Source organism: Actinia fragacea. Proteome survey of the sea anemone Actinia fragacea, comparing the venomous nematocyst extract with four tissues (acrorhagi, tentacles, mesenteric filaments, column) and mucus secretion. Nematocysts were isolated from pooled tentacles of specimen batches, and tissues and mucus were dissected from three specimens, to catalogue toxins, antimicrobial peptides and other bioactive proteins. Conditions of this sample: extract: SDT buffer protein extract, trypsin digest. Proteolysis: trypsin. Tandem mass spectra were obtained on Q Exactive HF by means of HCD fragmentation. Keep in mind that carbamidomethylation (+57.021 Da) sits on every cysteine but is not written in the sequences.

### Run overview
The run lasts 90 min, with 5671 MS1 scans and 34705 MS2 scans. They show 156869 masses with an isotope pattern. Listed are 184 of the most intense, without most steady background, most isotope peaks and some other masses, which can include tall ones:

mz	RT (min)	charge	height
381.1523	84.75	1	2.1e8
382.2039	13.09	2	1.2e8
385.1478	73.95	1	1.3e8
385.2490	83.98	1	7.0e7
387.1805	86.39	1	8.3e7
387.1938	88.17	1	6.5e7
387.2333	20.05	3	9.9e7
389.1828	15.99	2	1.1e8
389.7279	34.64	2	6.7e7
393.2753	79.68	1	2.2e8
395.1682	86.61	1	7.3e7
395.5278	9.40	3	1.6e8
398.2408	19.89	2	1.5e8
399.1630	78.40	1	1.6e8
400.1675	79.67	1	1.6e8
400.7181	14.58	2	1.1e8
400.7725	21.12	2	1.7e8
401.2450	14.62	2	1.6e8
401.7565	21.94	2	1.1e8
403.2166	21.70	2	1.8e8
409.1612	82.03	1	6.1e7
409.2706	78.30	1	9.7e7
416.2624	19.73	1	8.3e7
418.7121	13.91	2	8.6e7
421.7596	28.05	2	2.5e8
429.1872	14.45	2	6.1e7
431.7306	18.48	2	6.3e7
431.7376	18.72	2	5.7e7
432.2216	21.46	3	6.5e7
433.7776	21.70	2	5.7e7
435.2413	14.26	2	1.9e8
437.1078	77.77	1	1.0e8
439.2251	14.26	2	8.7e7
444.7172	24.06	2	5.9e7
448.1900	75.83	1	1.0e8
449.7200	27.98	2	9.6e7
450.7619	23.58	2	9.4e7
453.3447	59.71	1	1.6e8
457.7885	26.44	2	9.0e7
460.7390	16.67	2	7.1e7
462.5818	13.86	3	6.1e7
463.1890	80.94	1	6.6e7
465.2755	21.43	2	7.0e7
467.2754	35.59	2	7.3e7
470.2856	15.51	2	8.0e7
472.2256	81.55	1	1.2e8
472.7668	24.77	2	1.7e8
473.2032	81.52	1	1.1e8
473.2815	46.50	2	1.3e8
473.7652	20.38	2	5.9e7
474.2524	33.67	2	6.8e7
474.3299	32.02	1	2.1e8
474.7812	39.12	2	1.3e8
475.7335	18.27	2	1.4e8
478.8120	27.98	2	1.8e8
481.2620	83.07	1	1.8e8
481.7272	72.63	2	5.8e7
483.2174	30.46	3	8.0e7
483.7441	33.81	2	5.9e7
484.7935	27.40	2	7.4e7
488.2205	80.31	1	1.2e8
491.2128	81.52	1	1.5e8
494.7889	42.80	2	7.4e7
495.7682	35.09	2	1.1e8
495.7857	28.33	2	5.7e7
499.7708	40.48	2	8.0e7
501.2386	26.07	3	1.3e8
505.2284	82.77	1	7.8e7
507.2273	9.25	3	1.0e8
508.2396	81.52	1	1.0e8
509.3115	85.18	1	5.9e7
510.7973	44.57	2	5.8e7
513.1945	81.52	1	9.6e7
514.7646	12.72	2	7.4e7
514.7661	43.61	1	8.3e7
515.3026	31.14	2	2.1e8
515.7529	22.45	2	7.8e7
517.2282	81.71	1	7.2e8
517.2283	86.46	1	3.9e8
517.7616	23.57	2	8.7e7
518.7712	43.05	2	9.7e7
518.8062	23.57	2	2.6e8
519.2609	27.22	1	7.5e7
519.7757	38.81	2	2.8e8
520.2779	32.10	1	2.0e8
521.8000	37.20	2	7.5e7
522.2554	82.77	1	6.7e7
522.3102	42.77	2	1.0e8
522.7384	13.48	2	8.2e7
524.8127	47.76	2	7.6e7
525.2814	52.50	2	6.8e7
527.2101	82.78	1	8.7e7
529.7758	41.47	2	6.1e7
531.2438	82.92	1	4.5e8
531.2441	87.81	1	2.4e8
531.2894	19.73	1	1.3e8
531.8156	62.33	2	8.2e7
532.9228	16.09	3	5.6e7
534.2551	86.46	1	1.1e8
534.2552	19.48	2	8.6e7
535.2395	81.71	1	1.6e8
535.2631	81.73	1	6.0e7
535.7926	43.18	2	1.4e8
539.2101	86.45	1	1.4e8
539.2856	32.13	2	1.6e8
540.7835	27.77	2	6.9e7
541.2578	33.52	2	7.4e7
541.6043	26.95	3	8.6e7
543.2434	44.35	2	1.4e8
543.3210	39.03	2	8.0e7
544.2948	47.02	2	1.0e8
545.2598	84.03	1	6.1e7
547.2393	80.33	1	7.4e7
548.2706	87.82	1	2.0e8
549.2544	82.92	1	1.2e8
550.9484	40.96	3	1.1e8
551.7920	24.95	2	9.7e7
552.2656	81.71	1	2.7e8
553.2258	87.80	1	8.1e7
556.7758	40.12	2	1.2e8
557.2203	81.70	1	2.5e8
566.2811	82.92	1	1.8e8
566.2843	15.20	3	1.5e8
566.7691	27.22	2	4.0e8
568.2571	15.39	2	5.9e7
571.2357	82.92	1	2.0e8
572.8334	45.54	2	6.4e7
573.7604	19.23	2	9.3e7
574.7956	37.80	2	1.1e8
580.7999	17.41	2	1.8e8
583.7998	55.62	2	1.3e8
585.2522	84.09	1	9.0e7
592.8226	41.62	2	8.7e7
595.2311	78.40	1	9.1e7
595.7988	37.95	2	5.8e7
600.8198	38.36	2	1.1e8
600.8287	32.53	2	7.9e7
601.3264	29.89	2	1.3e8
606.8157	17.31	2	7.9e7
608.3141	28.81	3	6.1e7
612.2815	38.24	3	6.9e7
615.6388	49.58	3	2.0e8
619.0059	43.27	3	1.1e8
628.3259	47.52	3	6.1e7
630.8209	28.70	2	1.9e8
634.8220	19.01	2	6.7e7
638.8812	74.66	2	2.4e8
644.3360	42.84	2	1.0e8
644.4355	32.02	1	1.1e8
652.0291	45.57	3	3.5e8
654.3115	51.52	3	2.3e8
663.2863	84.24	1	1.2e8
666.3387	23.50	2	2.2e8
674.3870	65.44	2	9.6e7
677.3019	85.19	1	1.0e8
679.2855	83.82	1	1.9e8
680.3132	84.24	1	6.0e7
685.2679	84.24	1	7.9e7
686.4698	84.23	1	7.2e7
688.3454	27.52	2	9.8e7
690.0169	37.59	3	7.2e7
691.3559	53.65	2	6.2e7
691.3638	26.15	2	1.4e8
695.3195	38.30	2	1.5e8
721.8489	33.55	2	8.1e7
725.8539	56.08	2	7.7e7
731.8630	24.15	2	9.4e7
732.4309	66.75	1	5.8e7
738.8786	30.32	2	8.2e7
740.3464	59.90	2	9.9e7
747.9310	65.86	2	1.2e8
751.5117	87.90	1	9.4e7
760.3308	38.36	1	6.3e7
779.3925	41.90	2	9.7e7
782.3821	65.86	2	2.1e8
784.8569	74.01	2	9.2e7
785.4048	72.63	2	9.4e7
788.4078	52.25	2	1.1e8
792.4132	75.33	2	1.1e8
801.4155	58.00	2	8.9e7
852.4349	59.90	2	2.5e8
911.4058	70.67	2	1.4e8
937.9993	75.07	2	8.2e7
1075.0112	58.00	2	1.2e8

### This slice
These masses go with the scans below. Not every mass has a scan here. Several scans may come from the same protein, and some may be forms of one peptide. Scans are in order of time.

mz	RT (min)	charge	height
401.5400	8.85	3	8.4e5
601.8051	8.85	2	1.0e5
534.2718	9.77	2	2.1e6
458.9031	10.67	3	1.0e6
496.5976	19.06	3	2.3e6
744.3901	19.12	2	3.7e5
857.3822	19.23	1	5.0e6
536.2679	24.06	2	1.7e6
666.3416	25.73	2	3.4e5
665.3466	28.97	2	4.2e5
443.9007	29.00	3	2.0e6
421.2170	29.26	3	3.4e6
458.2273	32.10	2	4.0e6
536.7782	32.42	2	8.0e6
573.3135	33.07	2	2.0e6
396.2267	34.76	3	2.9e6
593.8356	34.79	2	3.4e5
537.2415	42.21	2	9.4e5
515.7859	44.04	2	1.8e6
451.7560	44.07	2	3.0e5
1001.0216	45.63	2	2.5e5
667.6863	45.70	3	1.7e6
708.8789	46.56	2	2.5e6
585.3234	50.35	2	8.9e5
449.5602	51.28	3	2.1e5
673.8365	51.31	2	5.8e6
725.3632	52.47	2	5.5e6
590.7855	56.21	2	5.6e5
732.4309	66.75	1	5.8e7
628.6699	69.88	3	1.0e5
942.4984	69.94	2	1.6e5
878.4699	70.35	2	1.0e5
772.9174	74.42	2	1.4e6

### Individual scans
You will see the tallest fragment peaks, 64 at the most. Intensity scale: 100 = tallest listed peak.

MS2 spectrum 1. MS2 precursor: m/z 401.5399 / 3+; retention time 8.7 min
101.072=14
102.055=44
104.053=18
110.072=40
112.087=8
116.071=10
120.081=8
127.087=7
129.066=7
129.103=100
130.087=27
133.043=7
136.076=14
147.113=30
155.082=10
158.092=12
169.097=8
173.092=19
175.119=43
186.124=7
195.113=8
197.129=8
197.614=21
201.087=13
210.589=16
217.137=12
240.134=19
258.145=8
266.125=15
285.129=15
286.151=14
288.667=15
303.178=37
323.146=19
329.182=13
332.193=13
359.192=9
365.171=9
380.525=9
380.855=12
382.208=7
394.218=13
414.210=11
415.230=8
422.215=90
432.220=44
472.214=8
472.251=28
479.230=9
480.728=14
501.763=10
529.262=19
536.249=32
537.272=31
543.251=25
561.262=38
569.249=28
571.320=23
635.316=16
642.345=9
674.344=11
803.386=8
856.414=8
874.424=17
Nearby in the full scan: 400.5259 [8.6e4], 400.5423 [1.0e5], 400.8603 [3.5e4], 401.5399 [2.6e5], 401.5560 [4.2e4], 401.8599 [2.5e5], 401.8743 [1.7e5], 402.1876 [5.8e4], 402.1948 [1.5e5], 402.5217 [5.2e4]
Peak annotations: y3 432.220; E immonium 102.055; y1 175.119; y4 561.262; y2 303.178; y4-18 543.251; b5 529.262; a2 173.092; y7 874.424; y2-17 286.151; Q immonium 101.072; b2 201.087; b3 329.182; y1-17 158.092; y5 674.344; y3-18 414.210; y8^2 501.763; b6 642.345; y6 803.386; R-17 immonium 112.087; y7-18 856.414; b4-18 382.208
Candidate sequences: {"AEKAELEEQR": "99%"}
Protein: Guanylate-binding protein 2-like (LOC116308679, A0A6P8JF70, Actinia tenebrosa)

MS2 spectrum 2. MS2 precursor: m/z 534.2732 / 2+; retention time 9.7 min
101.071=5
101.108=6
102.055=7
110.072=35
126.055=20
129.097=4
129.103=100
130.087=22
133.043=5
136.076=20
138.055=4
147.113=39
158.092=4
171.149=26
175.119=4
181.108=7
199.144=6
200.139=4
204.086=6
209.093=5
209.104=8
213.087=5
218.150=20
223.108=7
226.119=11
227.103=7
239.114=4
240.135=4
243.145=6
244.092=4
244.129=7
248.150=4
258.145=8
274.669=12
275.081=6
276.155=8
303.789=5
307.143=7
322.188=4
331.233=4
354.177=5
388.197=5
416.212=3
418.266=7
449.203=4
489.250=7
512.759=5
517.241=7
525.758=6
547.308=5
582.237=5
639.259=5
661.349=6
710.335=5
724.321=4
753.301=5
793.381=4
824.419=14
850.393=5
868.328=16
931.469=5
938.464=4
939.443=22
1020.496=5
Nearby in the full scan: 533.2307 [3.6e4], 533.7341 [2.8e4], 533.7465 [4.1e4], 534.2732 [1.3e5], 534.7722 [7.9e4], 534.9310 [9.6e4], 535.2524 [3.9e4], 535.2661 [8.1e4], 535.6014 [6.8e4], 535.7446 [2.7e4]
Peak annotations: y1-18 129.103; y1 147.113; y1-17 130.087; y8 939.443; Y immonium 136.076; y2 218.150; y7 824.419; b2-18 226.119; b2-17 227.103; E immonium 102.055; y4 418.266; b2 244.129; y6 661.349; a1 101.108; precursor-17^2 525.758; y5 547.308; b7 850.393; y2-18 200.139; y3 331.233
Candidate sequences: {"KDYNESLAK": "99%"}
Protein: Guanylate-binding protein 2-like (LOC116308679, A0A6P8JF70, Actinia tenebrosa)

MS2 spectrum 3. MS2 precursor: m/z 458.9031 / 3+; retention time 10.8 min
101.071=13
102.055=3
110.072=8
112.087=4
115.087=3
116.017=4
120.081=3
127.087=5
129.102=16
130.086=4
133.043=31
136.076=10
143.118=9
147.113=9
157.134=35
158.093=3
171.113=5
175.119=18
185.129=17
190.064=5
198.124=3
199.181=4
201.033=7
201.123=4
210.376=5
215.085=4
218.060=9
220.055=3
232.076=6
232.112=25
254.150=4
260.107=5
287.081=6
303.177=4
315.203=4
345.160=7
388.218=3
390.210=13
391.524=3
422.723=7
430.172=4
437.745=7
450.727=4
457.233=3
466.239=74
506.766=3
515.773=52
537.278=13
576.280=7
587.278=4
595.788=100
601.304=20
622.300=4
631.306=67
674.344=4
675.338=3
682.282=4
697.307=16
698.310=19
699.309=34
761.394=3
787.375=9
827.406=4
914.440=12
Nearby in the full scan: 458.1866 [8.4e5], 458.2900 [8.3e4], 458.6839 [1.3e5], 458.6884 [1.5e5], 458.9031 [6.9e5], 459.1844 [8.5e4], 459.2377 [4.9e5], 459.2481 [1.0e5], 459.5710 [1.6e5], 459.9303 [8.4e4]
Peak annotations: y11^2 595.788; y9^2 466.239; y12^2 631.306; y10^2 515.773; a2 157.134; C(cam) immonium 133.043; CV-28 internal 232.112; y6 601.304; y1 175.119; b2 185.129; Q immonium 101.071; y9-17 914.440; y8^2 422.723; b3 345.160; AC internal 232.076; CV internal 260.107; R-17 immonium 112.087; y12-18^2 622.300; y11-17^2 587.278; y8-17 827.406; y1-17 158.093; y10-18^2 506.766; y9-18^2 457.233
Candidate sequences: {"LACVSSRPGQSGR": "99%"}
Protein: 40S ribosomal protein S8 (LOC116305119, A0A6P8IUU3, Actinia tenebrosa)

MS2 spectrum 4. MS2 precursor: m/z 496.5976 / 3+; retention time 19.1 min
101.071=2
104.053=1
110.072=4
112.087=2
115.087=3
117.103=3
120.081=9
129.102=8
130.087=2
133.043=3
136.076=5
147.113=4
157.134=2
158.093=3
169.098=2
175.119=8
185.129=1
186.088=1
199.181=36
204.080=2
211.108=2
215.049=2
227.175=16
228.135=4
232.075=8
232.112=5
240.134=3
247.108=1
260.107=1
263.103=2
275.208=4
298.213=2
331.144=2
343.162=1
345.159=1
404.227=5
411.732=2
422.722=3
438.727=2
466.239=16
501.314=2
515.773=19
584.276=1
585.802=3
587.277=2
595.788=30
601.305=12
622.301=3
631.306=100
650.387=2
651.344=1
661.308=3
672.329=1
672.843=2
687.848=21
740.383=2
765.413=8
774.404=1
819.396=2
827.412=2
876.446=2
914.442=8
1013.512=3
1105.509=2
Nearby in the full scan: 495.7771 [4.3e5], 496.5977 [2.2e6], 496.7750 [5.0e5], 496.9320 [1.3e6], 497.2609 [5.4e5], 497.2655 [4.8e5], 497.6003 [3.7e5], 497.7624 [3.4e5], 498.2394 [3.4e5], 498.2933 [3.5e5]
Compared with scan 3, the neutral mass is about 113.08 Da heavier. The peaks in common include that scan's y1, y6, y8^2, y9^2, y10^2, y11^2 and y12^2. Moved by the same mass: scan 3's b2 to 298.213 (b3 here).
Peak annotations: y12^2 631.306; a2 199.181; y11^2 595.788; y13^2 687.848; y10^2 515.773; b2 227.175; y9^2 466.239; y6 601.305; AC internal 232.075; y9-17 914.442; y1 175.119; CV-28 internal 232.112; C(cam) immonium 133.043; y12-18^2 622.301; y10-17 1013.512; y8^2 422.722; y1-17 158.093; LA-28 internal 157.134; y8-17 827.412; AC-28 internal 204.080; b3 298.213; y11-17^2 587.277; R-17 immonium 112.087; y7-17 740.383; ACV internal 331.144; Q immonium 101.071; CV internal 260.107; LAC internal 345.159; y6-17 584.276; LA internal 185.129; GQ internal 186.088
Candidate sequences: {"LLACVSSRPGQSGR": "99%"}
Protein: 40S ribosomal protein S8 (LOC116305119, A0A6P8IUU3, Actinia tenebrosa)

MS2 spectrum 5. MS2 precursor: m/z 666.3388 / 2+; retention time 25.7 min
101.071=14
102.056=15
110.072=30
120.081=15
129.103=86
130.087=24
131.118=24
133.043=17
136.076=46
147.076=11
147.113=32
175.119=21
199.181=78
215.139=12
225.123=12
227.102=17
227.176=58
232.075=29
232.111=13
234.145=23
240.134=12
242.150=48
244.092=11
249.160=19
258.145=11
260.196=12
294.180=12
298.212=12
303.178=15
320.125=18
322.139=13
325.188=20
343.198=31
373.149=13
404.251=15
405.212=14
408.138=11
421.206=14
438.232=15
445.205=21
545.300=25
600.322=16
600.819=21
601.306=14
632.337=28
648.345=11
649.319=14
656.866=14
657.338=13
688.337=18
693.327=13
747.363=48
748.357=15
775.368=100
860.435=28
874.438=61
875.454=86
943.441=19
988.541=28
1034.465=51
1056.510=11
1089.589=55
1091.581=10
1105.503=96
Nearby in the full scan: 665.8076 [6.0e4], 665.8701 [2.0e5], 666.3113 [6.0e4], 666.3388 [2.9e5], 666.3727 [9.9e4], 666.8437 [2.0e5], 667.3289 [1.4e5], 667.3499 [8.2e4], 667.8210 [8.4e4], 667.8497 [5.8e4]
Against scan 4, the neutral mass is about 156.11 Da lighter. Shared peaks include that scan's b2 and b3. Shifted by that mass: scan 4's y6 to 445.205 (y5 here).
Peak annotations: y8 775.368; y11 1105.503; a2 199.181; y9 874.438; b2 227.176; y10 1034.465; y5 445.205; y7 688.337; C(cam) immonium 133.043; y6 601.306; Q immonium 101.071; precursor-18^2 657.338; b3 298.212
Candidate sequences: {"LLACVSSRPGQSG": "99%"}
Protein: 40S ribosomal protein S8 (LOC116305119, A0A6P8IUU3, Actinia tenebrosa)

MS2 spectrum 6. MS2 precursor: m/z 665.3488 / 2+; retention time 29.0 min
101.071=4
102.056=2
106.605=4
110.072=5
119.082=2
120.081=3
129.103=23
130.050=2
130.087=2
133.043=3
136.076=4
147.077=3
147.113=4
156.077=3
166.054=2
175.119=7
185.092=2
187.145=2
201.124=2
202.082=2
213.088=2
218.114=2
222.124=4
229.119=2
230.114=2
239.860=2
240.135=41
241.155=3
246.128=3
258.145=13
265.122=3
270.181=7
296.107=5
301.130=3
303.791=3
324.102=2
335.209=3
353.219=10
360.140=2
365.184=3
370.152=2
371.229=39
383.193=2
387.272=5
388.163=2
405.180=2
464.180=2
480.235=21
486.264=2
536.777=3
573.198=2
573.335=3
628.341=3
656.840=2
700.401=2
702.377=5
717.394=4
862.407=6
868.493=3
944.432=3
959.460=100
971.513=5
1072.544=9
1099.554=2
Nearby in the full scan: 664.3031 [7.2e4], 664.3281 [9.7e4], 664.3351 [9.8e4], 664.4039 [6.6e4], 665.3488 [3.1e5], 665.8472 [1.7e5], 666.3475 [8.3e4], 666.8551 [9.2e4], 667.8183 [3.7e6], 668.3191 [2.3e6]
Peak annotations: y8 959.460; b2-18 240.135; b3 371.229; y8^2 480.235; b2 258.145; b3-18 353.219; y9 1072.544; y1 175.119; y7 862.407; y6 702.377; y3 387.272; y5 573.335; C(cam) immonium 133.043; y9^2 536.777; a1 102.056; PCEAD internal 573.198
Candidate sequences: {"EKIPCEADVIR": "99%"}
Protein: Guanylate-binding protein 2-like (LOC116308679, A0A6P8JF70, Actinia tenebrosa)

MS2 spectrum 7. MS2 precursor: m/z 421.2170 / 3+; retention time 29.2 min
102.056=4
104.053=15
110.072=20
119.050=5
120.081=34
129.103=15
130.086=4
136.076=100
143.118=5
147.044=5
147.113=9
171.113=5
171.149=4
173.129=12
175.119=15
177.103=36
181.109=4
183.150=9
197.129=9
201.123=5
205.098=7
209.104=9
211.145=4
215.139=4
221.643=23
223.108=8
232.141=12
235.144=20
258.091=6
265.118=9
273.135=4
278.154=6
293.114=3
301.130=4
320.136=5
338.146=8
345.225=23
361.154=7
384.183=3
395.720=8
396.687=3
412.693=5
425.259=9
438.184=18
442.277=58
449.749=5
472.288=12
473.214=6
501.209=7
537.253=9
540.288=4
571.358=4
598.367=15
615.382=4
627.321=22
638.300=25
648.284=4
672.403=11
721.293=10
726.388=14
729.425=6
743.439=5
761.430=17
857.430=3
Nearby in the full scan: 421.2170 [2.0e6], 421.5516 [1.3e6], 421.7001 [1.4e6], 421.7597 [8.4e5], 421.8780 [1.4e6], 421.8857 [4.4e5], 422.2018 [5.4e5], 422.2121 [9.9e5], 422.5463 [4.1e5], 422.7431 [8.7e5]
Peak annotations: Y immonium 136.076; y4 442.277; y3 345.225; y4^2 221.643; H immonium 110.072; y7 761.430; y6 598.367; y1 175.119; y2 232.141; b6 721.293; PL-28 internal 183.150; AH internal 209.104; a2 265.118; VP internal 197.129; EAH internal 338.146; b4 501.209; b6^2 361.154; a4 473.214; LG internal 171.113; LG-28 internal 143.118; y8^2 449.749; EAH-18 internal 320.136; HY internal 301.130; PL internal 211.145; E immonium 102.056; AH-28 internal 181.109; HY-28 internal 273.135; b2 293.114
Candidate sequences: {"YEAHYGVPLGR": "99%"}
Protein: 40S ribosomal protein S8 (LOC116305119, A0A6P8IUU3, Actinia tenebrosa)

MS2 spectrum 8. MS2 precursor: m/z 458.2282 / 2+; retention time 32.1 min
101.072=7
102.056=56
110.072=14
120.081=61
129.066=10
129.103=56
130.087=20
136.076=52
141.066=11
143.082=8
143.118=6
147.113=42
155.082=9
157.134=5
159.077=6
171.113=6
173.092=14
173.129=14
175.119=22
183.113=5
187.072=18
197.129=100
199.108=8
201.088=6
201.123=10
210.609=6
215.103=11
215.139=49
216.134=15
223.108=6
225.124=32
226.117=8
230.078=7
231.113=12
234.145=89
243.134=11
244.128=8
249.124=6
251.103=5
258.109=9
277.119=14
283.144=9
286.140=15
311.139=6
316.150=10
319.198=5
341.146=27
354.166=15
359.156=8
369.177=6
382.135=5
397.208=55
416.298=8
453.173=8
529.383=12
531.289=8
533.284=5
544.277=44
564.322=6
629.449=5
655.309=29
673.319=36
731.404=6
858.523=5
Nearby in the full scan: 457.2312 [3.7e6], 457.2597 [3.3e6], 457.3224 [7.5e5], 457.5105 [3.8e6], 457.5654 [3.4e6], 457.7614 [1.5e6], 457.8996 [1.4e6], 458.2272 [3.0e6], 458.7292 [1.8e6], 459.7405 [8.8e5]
Peak annotations: y2 234.145; F immonium 120.081; y1-18 129.103; a1 102.056; y3 397.208; Y immonium 136.076; a2 215.139; y4 544.277; y1 147.113; y5 673.319; b2-18 225.124; y5-18 655.309; y1-17 130.087; y2-18 216.134; b3-18 354.166; EF internal 277.119; b2 243.134; FY-28 internal 283.144; FY internal 311.139; EF-28 internal 249.124; YS-28 internal 223.108; YS internal 251.103
Candidate sequences: {"ELEFYSK": "99%"}
Protein: 40S ribosomal protein S8 (LOC116305119, A0A6P8IUU3, Actinia tenebrosa)

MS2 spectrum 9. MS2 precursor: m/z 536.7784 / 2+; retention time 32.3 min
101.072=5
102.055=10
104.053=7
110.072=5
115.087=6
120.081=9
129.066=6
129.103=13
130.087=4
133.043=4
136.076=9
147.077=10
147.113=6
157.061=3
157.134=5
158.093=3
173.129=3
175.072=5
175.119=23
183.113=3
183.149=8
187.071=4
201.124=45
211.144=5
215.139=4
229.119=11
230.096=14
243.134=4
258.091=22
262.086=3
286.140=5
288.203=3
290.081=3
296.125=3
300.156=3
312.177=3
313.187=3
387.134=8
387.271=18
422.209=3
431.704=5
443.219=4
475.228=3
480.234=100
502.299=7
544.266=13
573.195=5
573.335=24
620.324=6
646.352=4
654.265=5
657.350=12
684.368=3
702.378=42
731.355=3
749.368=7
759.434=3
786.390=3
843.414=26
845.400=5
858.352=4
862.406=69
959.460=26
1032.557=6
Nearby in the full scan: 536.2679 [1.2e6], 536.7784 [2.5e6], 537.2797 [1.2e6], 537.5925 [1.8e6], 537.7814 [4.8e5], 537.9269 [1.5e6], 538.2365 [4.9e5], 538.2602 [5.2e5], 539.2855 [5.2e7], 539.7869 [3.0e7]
Against scan 6, the neutral mass is about 257.14 Da lighter. Shared peaks include scan 6's y1, y3, y5, y6, y7, y8 and y8^2.
Peak annotations: y8^2 480.234; y7 862.406; y6 702.378; y8 959.460; y5 573.335; y1 175.119; PC internal 258.091; y3 387.271; PC-28 internal 230.096; E immonium 102.055; a2 183.149; PCE internal 387.134; y4 502.299; ADV internal 286.140; b2 211.144; PCEAD internal 573.195; y7^2 431.704; C(cam) immonium 133.043; AD internal 187.071; y2 288.203; y6-18 684.368; CE-28 internal 262.086; y1-17 158.093; CE internal 290.081
Candidate sequences: {"IPCEADVIR": "99%"}
Protein: Guanylate-binding protein 2-like (LOC116308679, A0A6P8JF70, Actinia tenebrosa)

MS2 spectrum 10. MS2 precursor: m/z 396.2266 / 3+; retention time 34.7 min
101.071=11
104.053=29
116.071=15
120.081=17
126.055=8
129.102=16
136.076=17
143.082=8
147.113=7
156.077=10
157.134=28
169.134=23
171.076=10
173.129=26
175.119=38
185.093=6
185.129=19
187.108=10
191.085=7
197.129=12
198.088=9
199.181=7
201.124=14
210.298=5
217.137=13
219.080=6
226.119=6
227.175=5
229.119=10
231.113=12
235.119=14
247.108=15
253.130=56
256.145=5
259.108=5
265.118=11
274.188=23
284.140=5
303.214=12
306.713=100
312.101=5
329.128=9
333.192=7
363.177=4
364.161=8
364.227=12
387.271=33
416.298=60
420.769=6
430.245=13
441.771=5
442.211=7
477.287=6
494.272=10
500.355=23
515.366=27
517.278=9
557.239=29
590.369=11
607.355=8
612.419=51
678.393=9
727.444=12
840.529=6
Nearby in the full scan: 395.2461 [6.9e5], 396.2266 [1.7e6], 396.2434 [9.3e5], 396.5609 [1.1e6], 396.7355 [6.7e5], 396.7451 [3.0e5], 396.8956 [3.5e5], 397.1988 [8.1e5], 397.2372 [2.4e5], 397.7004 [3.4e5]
Peak annotations: y5^2 306.713; y3 416.298; y5 612.419; y1 175.119; M immonium 104.053; b5-18 557.239; y4 515.366; PV-28 internal 169.134; LD-28 internal 201.124; y2 303.214; y6^2 364.227; PV internal 197.129; y6 727.444; a1 101.071; LD internal 229.119; b3-18 329.128; b2-18 198.088; b4-18 442.211; SM-28 internal 191.085; SM internal 219.080; y7^2 420.769; y8-18^2 477.287; y7 840.529
Candidate sequences: {"QSMLDPVLKR": "99%"}
Protein: Guanylate-binding protein 2-like (LOC116308679, A0A6P8JF70, Actinia tenebrosa)

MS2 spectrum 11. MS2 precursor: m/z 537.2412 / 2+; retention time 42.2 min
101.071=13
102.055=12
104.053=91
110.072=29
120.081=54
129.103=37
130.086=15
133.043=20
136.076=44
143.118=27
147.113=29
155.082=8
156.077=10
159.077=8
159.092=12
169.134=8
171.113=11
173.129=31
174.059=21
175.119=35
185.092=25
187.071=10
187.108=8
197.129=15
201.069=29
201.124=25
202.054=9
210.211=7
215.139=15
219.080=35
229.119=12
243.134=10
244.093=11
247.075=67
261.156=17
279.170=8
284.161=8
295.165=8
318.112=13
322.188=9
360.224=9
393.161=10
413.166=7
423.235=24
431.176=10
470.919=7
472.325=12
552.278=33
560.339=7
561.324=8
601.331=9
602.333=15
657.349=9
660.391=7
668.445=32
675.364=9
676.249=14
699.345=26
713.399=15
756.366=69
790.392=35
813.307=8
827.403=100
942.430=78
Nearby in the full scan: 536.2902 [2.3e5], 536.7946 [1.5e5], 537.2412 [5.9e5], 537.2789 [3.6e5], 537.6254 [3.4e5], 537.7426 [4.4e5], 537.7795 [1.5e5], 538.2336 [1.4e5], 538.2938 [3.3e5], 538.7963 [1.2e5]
Peak annotations: y7 827.403; M immonium 104.053; y8 942.430; y6 756.366; b2 247.075; F immonium 120.081; y1 175.119; a2 219.080; y4 552.278; y5 699.345; y3 423.235; b3 318.112; E immonium 102.055; DAG internal 244.093; DA internal 187.071; y2 322.188; DA-28 internal 159.077
Candidate sequences: {"MDAGFETFR": "99%"}
Protein: Guanylate-binding protein 2-like (LOC116308679, A0A6P8JF70, Actinia tenebrosa)

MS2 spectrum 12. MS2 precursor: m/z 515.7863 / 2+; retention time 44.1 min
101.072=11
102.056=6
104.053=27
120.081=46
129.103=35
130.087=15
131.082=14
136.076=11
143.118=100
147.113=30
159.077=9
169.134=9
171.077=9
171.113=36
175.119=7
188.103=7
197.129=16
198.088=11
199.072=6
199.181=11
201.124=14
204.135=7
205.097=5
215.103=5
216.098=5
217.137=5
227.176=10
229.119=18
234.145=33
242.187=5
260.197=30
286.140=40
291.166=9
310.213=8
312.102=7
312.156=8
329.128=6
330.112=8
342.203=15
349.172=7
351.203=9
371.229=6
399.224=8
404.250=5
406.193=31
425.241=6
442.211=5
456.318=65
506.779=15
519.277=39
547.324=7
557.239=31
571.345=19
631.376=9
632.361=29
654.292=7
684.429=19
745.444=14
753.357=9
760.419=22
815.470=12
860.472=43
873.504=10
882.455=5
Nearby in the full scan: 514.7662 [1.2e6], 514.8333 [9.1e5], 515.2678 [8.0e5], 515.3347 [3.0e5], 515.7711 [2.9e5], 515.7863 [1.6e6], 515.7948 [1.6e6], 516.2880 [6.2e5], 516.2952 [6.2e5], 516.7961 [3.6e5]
Against scan 10, the neutral mass is about 156.10 Da lighter. Moved by the same mass: that scan's y2 to 147.113 (y1 here), y3 to 260.197 (y2 here), y5 to 456.318 (y4 here), y6 to 571.345 (y5 here), y7 to 684.429 (y6 here).
Peak annotations: y4 456.318; y1-18 129.103; b5-18 557.239; y2 260.197; y1 147.113; M immonium 104.053; y5 571.345; y6 684.429; y1-17 130.087; precursor-18^2 506.779; y7 815.470; a1 101.072; b2-18 198.088; b7-18 753.357; b3-17 330.112; DPV internal 312.156; PVL internal 310.213; a2 188.103; b6-18 654.292; b2-17 199.072; LDPV internal 425.241; b3-18 329.128; b2 216.098; y2-18 242.187; b4-18 442.211
Candidate sequences: {"QSMLDPVLK": "99%"}
Protein: Guanylate-binding protein 2-like (LOC116308679, A0A6P8JF70, Actinia tenebrosa)

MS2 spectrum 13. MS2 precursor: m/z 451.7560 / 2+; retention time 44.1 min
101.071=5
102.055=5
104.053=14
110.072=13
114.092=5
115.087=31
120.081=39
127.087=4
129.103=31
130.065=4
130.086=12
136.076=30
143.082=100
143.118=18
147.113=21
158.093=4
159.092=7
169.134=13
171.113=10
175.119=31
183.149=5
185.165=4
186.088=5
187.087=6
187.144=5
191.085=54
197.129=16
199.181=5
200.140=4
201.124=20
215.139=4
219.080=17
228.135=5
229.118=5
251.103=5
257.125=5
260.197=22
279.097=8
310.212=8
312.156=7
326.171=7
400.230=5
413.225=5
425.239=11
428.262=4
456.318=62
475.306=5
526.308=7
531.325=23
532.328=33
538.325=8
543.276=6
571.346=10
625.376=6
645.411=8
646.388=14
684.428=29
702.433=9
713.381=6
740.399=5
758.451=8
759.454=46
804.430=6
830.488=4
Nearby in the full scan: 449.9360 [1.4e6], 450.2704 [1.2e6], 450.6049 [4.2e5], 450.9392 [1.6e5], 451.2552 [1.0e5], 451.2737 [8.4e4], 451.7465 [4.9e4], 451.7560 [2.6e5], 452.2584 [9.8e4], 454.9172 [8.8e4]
Compared with scan 12, this peptide measures about 128.06 Da lighter. The two peak together, so the shorter may have broken off the longer in the ion source. Recurring here: scan 12's y1, y2, y4, y5 and y6.
Peak annotations: y4 456.318; a2 191.085; y1-18 129.103; y6 684.428; y2 260.197; y1 147.113; b2 219.080; M immonium 104.053; y1-17 130.086; LDPV internal 425.239; y5 571.346; PVL internal 310.212; DPV internal 312.156; LDP internal 326.171
Candidate sequences: {"SMLDPVLK": "99%"}
Protein: Guanylate-binding protein 2-like (LOC116308679, A0A6P8JF70, Actinia tenebrosa)

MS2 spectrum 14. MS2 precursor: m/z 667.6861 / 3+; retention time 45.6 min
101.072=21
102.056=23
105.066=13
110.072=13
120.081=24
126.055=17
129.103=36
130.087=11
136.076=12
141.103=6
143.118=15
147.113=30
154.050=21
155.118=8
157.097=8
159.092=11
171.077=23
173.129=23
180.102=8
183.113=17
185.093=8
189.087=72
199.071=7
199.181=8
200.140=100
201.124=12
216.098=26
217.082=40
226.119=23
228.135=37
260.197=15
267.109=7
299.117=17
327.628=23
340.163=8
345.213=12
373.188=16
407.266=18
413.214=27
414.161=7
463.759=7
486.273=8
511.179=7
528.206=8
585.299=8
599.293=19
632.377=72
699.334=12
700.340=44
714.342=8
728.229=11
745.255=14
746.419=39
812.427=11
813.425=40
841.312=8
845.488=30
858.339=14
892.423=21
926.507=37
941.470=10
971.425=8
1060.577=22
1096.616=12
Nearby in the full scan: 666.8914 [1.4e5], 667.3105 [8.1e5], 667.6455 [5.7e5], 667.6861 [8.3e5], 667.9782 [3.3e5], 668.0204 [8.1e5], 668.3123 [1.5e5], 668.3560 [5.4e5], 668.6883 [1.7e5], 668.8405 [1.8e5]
Peak annotations: a2 200.140; y5 632.377; y6 746.419; b2 228.135; y1-18 129.103; y1 147.113; y7 845.488; F immonium 120.081; E immonium 102.056; y9 1060.577; Q immonium 101.072; y3 407.266; PQF internal 373.188; y2 260.197; y1-17 130.087; b7 812.427; b8 941.470; b5 585.299; NPQ internal 340.163; PQFL internal 486.273
Candidate sequences: {"NLNDKNLESQVNPQFLK": "99%"}
Protein: Guanylate-binding protein 2-like (LOC116308679, A0A6P8JF70, Actinia tenebrosa)

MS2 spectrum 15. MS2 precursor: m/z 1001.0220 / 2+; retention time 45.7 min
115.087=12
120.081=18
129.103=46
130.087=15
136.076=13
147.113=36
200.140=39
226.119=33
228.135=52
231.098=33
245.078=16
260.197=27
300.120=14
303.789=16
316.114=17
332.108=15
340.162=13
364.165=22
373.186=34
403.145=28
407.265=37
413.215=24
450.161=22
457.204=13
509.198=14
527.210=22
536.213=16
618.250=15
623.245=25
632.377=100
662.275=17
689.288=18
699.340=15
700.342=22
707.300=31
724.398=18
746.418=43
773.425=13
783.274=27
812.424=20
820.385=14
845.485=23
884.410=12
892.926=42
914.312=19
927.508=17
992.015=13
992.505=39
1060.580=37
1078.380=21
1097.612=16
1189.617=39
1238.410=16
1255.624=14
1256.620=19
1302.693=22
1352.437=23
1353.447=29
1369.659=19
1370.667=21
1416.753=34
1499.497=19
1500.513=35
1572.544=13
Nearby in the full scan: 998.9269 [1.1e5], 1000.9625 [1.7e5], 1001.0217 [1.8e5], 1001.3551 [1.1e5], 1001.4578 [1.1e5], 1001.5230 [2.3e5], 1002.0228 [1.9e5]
Same neutral mass as scan 14, at another charge and at about the same time. The peaks in common include scan 14's b7, y1, y2, y3, y5, y6, y7 and y9.
Peak annotations: y5 632.377; b2 228.135; y1-18 129.103; y6 746.418; precursor-17^2 992.505; y10 1189.617; a2 200.140; y3 407.265; y9 1060.580; y1 147.113; PQF internal 373.186; y12 1416.753; PQ internal 226.119; y2 260.197; y7 845.485; y11 1302.693; b12 M+1 1370.667; b7 812.424; b12 1369.659; b11 M+1 1256.620; F immonium 120.081; y1-17 130.087; b6 699.340; b11 1255.624; b4 457.204; precursor-18^2 992.015; NPQ internal 340.162
Candidate sequences: {"NLNDKNLESQVNPQFLK": "99%"}
Protein: Guanylate-binding protein 2-like (LOC116308679, A0A6P8JF70, Actinia tenebrosa)

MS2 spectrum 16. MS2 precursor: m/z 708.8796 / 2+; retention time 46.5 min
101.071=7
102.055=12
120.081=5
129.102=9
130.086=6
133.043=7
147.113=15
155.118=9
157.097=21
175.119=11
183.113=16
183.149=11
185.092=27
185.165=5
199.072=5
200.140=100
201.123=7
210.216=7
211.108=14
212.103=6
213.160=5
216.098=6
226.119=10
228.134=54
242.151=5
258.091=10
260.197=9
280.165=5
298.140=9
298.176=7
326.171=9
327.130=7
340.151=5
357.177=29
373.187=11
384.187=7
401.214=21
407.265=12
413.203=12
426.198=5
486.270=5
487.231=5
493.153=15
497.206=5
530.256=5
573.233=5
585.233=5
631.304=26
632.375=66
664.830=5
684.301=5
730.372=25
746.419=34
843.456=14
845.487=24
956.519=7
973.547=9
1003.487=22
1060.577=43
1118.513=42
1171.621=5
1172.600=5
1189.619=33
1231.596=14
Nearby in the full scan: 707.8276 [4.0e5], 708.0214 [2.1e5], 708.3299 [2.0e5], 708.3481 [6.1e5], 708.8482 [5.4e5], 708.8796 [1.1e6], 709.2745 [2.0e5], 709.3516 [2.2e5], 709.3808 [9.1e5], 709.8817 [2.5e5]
Relative to scan 15, the neutral mass is about 584.28 Da lighter. The peaks in common include that scan's y1, y2, y3, y5, y6, y7, y9 and y10.
Peak annotations: a2 200.140; y5 632.375; b2 228.134; y9 1060.577; y6 746.419; y10 1189.619; b3 357.177; y7 845.487; y1 147.113; b2-17 211.108; E immonium 102.055; y3 407.265; PQF internal 373.187; PQ internal 226.119; y2 260.197; y1-18 129.102; y8 973.547; y8-17 956.519; Q immonium 101.071; NP internal 212.103; SQ internal 216.098; y1-17 130.086; NPQF internal 487.231; b4-18 426.198; F immonium 120.081; y10-18 1171.621; y10-17 1172.600; b3-17 340.151; PQFL internal 486.270
Candidate sequences: {"NLESQVNPQFLK": "99%"}
Protein: Guanylate-binding protein 2-like (LOC116308679, A0A6P8JF70, Actinia tenebrosa)

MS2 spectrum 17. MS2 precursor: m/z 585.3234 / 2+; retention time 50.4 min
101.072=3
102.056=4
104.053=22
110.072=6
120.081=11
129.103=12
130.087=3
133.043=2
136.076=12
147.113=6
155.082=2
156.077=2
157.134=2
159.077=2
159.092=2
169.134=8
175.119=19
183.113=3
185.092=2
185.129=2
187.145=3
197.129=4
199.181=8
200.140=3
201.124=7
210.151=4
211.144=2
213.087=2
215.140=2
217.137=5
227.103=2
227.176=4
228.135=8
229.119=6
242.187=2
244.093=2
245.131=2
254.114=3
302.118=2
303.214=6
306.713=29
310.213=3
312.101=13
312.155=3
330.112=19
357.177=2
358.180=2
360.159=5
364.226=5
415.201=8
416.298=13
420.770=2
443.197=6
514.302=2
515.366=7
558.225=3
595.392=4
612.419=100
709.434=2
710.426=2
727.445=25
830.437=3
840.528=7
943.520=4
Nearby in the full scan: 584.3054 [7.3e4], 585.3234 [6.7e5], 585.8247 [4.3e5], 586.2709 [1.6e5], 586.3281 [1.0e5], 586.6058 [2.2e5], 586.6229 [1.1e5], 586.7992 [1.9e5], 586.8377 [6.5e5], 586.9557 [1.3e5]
Against scan 10, the neutral mass is about 17.03 Da lighter. Shared peaks include that scan's y3, y4, y5, y5^2, y6, y6^2, y7 and y7^2.
Peak annotations: y5 612.419; y5^2 306.713; y6 727.445; M immonium 104.053; b3 330.112; y1 175.119; b3-18 312.101; y3 416.298; a4 415.201; PV-28 internal 169.134; y7 840.528; y4 515.366; LD-28 internal 201.124; y2 303.214; LD internal 229.119; b4 443.197; MLD internal 360.159; y6^2 364.226; ML-28 internal 217.137; PV internal 197.129; y5-17 595.392; b5 558.225; Q immonium 101.072; DPV internal 312.155; PVL internal 310.213; LK internal 242.187; ML internal 245.131; y7^2 420.770; a3 302.118; DP internal 213.087; y6-17 710.426; y6-18 709.434; DP-28 internal 185.092
Candidate sequences: {"(pyro)-QSMLDPVLKR": "99%"}
Protein: Guanylate-binding protein 2-like (LOC116308679, A0A6P8JF70, Actinia tenebrosa)

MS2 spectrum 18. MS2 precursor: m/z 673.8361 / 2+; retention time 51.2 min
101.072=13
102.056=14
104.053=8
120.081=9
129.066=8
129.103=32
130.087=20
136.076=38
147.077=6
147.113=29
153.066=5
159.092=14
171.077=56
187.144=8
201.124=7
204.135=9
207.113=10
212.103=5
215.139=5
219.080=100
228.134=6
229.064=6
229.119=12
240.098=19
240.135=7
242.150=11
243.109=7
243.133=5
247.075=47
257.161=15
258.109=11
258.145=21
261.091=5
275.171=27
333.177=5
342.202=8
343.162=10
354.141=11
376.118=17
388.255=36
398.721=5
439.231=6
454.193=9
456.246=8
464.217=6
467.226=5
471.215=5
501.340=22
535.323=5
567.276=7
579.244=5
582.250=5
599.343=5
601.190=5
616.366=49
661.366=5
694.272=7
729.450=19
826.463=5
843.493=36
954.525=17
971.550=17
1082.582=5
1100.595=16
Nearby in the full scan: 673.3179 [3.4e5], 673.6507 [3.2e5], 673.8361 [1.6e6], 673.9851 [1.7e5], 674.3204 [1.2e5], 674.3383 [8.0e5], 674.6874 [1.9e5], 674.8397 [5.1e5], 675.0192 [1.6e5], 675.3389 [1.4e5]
Peak annotations: a2 219.080; y5 616.366; b2 247.075; y3 388.255; y7 843.493; y1-18 129.103; y1 147.113; y2 275.171; y4 501.340; y2-17 258.145; y1-17 130.087; y6 729.450; EQ-18 internal 240.098; b3 376.118; y8 971.550; y8-17 954.525; y9 1100.595; y2-18 257.161; E immonium 102.056; Q immonium 101.072; ID internal 229.119; EQ internal 258.109; LQ internal 242.150; NID internal 343.162; M immonium 104.053; IDI internal 342.202; NIDI internal 456.246; QN internal 243.109; ID-28 internal 201.124; b2-18 229.064; NI internal 228.134; ME internal 261.091; y7-17 826.463; y9-18 1082.582; b5-17 601.190; y5-17 599.343
Candidate sequences: {"DMEQNIDILQK": "99%"}
Protein: Guanylate-binding protein 2-like (LOC116308679, A0A6P8JF70, Actinia tenebrosa)

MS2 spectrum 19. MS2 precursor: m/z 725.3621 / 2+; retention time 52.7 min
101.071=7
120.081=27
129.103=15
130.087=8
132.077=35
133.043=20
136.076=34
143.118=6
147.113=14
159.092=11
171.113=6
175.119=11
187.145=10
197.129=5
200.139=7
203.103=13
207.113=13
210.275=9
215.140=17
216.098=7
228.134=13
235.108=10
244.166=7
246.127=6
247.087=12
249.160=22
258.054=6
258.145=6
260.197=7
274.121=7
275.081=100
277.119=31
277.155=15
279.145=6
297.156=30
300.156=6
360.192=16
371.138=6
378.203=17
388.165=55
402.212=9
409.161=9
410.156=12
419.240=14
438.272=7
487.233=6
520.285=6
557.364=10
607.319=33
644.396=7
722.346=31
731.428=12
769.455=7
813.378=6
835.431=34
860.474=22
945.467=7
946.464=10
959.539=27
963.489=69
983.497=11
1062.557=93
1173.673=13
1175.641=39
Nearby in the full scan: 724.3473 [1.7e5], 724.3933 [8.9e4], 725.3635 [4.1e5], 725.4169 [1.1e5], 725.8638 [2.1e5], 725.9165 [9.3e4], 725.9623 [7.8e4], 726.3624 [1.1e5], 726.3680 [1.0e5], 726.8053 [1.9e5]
Peak annotations: b2 275.081; y9 1062.557; y8 963.489; b3 388.165; y10 1175.641; y7 835.431; y5 607.319; y6 722.346; F immonium 120.081; C(cam) immonium 133.043; y3 419.240; VQ internal 228.134; a2 247.087; y1 175.119; y8-17 946.464; y3-17 402.212; Q immonium 101.071; VQ-28 internal 200.139; CI internal 274.121; b3-17 371.138; b2-17 258.054; b4 487.233; y4 520.285; CI-28 internal 246.127
Candidate sequences: {"NCIVQIDSTPFR": "99%"}
Protein: 40S ribosomal protein S8 (LOC116305119, A0A6P8IUU3, Actinia tenebrosa)

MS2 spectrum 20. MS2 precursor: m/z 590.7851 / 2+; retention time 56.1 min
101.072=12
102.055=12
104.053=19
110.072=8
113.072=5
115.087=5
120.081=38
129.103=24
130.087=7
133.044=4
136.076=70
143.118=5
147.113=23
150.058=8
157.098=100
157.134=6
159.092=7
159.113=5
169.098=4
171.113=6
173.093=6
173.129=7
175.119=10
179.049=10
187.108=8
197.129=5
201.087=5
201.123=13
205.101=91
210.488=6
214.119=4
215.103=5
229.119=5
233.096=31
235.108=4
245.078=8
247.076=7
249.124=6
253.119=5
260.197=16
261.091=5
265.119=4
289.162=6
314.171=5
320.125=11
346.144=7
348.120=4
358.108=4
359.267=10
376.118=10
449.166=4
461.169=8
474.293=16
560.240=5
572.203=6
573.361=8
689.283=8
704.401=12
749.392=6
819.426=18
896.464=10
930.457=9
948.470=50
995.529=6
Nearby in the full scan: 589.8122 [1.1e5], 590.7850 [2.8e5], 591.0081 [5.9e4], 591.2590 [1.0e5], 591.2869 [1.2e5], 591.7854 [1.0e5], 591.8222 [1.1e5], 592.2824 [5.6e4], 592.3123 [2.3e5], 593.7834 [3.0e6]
Peak annotations: a2 205.101; y8 948.470; b2 233.096; y1-18 129.103; y1 147.113; M immonium 104.053; y7 819.426; y4 474.293; y2 260.197; E immonium 102.055; y6 704.401; y3 359.267; MED internal 376.118; y8-18 930.457; y5 573.361; DMVD internal 461.169; DMV internal 346.144; y1-17 130.087; VDV internal 314.171; MED-18 internal 358.108
Candidate sequences: {"TMEDMVDVLK": "99%"}
Protein: Guanylate-binding protein 2-like (LOC116308679, A0A6P8JF70, Actinia tenebrosa)

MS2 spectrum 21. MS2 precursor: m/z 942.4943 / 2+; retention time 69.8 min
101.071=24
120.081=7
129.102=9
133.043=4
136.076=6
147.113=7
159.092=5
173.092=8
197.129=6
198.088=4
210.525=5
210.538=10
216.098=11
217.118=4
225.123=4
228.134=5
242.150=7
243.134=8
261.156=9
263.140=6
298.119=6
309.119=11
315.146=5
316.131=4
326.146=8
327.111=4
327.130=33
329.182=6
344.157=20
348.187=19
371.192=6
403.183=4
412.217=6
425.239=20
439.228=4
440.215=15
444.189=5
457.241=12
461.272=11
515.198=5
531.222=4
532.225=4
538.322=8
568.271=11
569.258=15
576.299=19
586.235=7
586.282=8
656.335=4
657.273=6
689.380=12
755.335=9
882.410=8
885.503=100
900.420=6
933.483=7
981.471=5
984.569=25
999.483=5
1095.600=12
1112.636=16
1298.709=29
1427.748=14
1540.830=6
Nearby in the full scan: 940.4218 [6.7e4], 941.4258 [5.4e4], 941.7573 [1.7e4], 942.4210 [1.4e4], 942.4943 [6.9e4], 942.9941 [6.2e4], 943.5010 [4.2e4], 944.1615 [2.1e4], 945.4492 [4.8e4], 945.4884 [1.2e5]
Peak annotations: y8 885.503; b3-17 327.130; y11 1298.709; y9 984.569; a1 101.071; b3 344.157; PVID internal 425.239; y3 348.187; y5 576.299; y10 1112.636; b4-17 440.215; b5-17 569.258; y12 1427.748; y10-17 1095.600; y6 689.380; b4 457.241; b2 216.098; b5-18 568.271; y4 461.272; b6-17 755.335; y1-18 129.102; y2 261.156; b5 586.282; PVIDI internal 538.322; b3-18 326.146; LE internal 243.134; b7-18 882.410; QL internal 242.150; y1 147.113; precursor-18^2 933.483; VP internal 197.129; EW-18 internal 298.119; QLE internal 371.192; SQL internal 329.182; b7 900.420; y13 1540.830; b8-18 981.471; WQ internal 315.146; W immonium 159.092; EWQ internal 444.189; b8 999.483; QV internal 228.134; b2-18 198.088; b4-18 439.228; EW internal 316.131; LE-18 internal 225.123
Candidate sequences: {"QSQLEWQVPVIDISNK": "90%"}
Protein: Coatomer subunit delta (LOC116287257, A0A6P8H2C2, Actinia tenebrosa)

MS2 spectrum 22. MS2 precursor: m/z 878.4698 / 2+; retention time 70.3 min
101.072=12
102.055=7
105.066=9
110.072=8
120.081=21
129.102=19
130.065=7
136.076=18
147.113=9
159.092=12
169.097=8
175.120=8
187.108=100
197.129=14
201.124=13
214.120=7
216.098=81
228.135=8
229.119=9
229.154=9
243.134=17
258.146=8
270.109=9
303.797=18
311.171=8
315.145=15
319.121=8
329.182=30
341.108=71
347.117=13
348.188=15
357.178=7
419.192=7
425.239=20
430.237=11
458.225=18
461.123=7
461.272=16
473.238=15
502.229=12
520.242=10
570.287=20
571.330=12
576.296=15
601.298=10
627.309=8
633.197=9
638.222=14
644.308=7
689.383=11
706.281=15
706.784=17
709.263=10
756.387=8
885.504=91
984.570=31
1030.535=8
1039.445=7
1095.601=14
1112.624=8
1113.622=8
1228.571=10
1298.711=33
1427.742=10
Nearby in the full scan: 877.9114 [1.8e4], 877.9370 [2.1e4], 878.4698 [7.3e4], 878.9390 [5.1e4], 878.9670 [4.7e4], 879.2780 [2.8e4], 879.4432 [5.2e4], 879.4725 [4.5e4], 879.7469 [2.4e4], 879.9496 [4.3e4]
Relative to scan 21, this peptide measures about 128.05 Da lighter. The peaks in common include scan 21's y4, y5, y6, y8, y9, y10, y11 and y12. Moved by the same mass: scan 21's b4 to 329.182 (b3 here), b5 to 458.225 (b4 here).
Peak annotations: y8 885.504; b2 216.098; y11 1298.711; y9 984.570; b3 329.182; PVID internal 425.239; y1-18 129.102; b4 458.225; y4 461.272; y3 348.188; y5 576.296; y10-17 1095.601; W immonium 159.092; Q immonium 101.072; y6 689.383; y12 1427.742; y1 147.113; b3-18 311.171; y10 M+1 1113.622; y10 1112.624; E immonium 102.055; b5 644.308
Candidate sequences: {"SQLEWQVPVIDISNK": "99%"}
Protein: Coatomer subunit delta (LOC116287257, A0A6P8H2C2, Actinia tenebrosa)

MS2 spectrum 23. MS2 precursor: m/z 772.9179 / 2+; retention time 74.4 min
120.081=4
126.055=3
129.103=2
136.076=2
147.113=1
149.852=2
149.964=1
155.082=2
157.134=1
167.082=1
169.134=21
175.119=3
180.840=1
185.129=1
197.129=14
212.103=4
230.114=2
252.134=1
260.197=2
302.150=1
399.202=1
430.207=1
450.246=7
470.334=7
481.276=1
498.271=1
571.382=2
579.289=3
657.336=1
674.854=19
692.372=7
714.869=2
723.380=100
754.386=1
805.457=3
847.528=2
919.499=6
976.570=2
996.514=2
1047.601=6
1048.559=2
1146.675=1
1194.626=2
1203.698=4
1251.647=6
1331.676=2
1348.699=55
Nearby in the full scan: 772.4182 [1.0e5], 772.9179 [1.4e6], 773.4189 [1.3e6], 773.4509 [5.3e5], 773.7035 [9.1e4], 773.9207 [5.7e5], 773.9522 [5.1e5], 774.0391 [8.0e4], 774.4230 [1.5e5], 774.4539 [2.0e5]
Peak annotations: y13^2 723.380; y12 1348.699; a2 169.134; y12^2 674.854; b2 197.129; y6 692.372; y4 450.246; y11 1251.647; y8 919.499; F immonium 120.081; y5 579.289; y1 175.119; y7 805.457; PG internal 155.082; y10 1194.626; y12-17 1331.676; y13-17^2 714.869; PGF internal 302.150; PGFQNI internal 657.336; PPGF internal 399.202; PGFQ internal 430.207; b5 498.271; PPG internal 252.134
Candidate sequences: {"VPPGFQNILEGFAR": "99%"}
Protein: Claspin-like (LOC116292010, A0A6P8HR02, Actinia tenebrosa)

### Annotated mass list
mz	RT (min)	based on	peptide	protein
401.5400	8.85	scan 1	AEKAELEEQR	Guanylate-binding protein 2-like (A0A6P8JF70)
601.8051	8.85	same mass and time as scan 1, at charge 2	AEKAELEEQR	Guanylate-binding protein 2-like (A0A6P8JF70)
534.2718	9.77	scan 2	KDYNESLAK	Guanylate-binding protein 2-like (A0A6P8JF70)
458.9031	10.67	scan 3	LACVSSRPGQSGR	40S ribosomal protein S8 (A0A6P8IUU3)
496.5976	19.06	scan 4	LLACVSSRPGQSGR	40S ribosomal protein S8 (A0A6P8IUU3)
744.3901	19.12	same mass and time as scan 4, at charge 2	LLACVSSRPGQSGR	40S ribosomal protein S8 (A0A6P8IUU3)
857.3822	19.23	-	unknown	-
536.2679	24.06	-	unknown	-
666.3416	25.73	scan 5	LLACVSSRPGQSG	40S ribosomal protein S8 (A0A6P8IUU3)
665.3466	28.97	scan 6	EKIPCEADVIR	Guanylate-binding protein 2-like (A0A6P8JF70)
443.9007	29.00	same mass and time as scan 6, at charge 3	EKIPCEADVIR	Guanylate-binding protein 2-like (A0A6P8JF70)
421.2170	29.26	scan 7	YEAHYGVPLGR	40S ribosomal protein S8 (A0A6P8IUU3)
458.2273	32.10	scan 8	ELEFYSK	40S ribosomal protein S8 (A0A6P8IUU3)
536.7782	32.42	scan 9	IPCEADVIR	Guanylate-binding protein 2-like (A0A6P8JF70)
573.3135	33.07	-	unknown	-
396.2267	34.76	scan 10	QSMLDPVLKR	Guanylate-binding protein 2-like (A0A6P8JF70)
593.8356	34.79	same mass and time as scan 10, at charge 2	QSMLDPVLKR	Guanylate-binding protein 2-like (A0A6P8JF70)
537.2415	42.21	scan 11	MDAGFETFR	Guanylate-binding protein 2-like (A0A6P8JF70)
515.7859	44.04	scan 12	QSMLDPVLK	Guanylate-binding protein 2-like (A0A6P8JF70)
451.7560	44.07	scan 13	SMLDPVLK	Guanylate-binding protein 2-like (A0A6P8JF70)
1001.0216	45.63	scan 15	NLNDKNLESQVNPQFLK	Guanylate-binding protein 2-like (A0A6P8JF70)
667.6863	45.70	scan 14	NLNDKNLESQVNPQFLK	Guanylate-binding protein 2-like (A0A6P8JF70)
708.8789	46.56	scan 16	NLESQVNPQFLK	Guanylate-binding protein 2-like (A0A6P8JF70)
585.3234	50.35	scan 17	(pyro)-QSMLDPVLKR	Guanylate-binding protein 2-like (A0A6P8JF70)
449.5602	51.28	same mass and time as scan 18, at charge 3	DMEQNIDILQK	Guanylate-binding protein 2-like (A0A6P8JF70)
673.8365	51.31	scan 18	DMEQNIDILQK	Guanylate-binding protein 2-like (A0A6P8JF70)
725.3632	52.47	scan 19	NCIVQIDSTPFR	40S ribosomal protein S8 (A0A6P8IUU3)
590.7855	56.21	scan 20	TMEDMVDVLK	Guanylate-binding protein 2-like (A0A6P8JF70)
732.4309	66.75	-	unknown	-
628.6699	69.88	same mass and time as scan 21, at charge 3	QSQLEWQVPVIDISNK	Coatomer subunit delta (A0A6P8H2C2)
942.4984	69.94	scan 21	QSQLEWQVPVIDISNK	Coatomer subunit delta (A0A6P8H2C2)
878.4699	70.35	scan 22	SQLEWQVPVIDISNK	Coatomer subunit delta (A0A6P8H2C2)
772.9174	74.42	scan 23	VPPGFQNILEGFAR	Claspin-like (A0A6P8HR02)

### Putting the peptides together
- Scans 1, 2, 6, 9, 10, 11, 12, 13, 14, 15, 16, 17, 18 and 20: 12 peptides of Guanylate-binding protein 2-like (LOC116308679, A0A6P8JF70, Actinia tenebrosa). These scans cover residues 265-281, 364-374, 381-389, 439-448, 498-508, 510-518, 521-530 and 604-613 of its 648 residues.
- Scans 3, 4, 5, 7, 8 and 19: 6 peptides of 40S ribosomal protein S8 (LOC116305119, A0A6P8IUU3, Actinia tenebrosa). These scans cover residues 99-110, 113-123, 174-187 and 197-203 of its 211 residues.
- Scans 21 and 22: 2 peptides of Coatomer subunit delta (LOC116287257, A0A6P8H2C2, Actinia tenebrosa). These scans cover residues 439-454 of its 515 residues.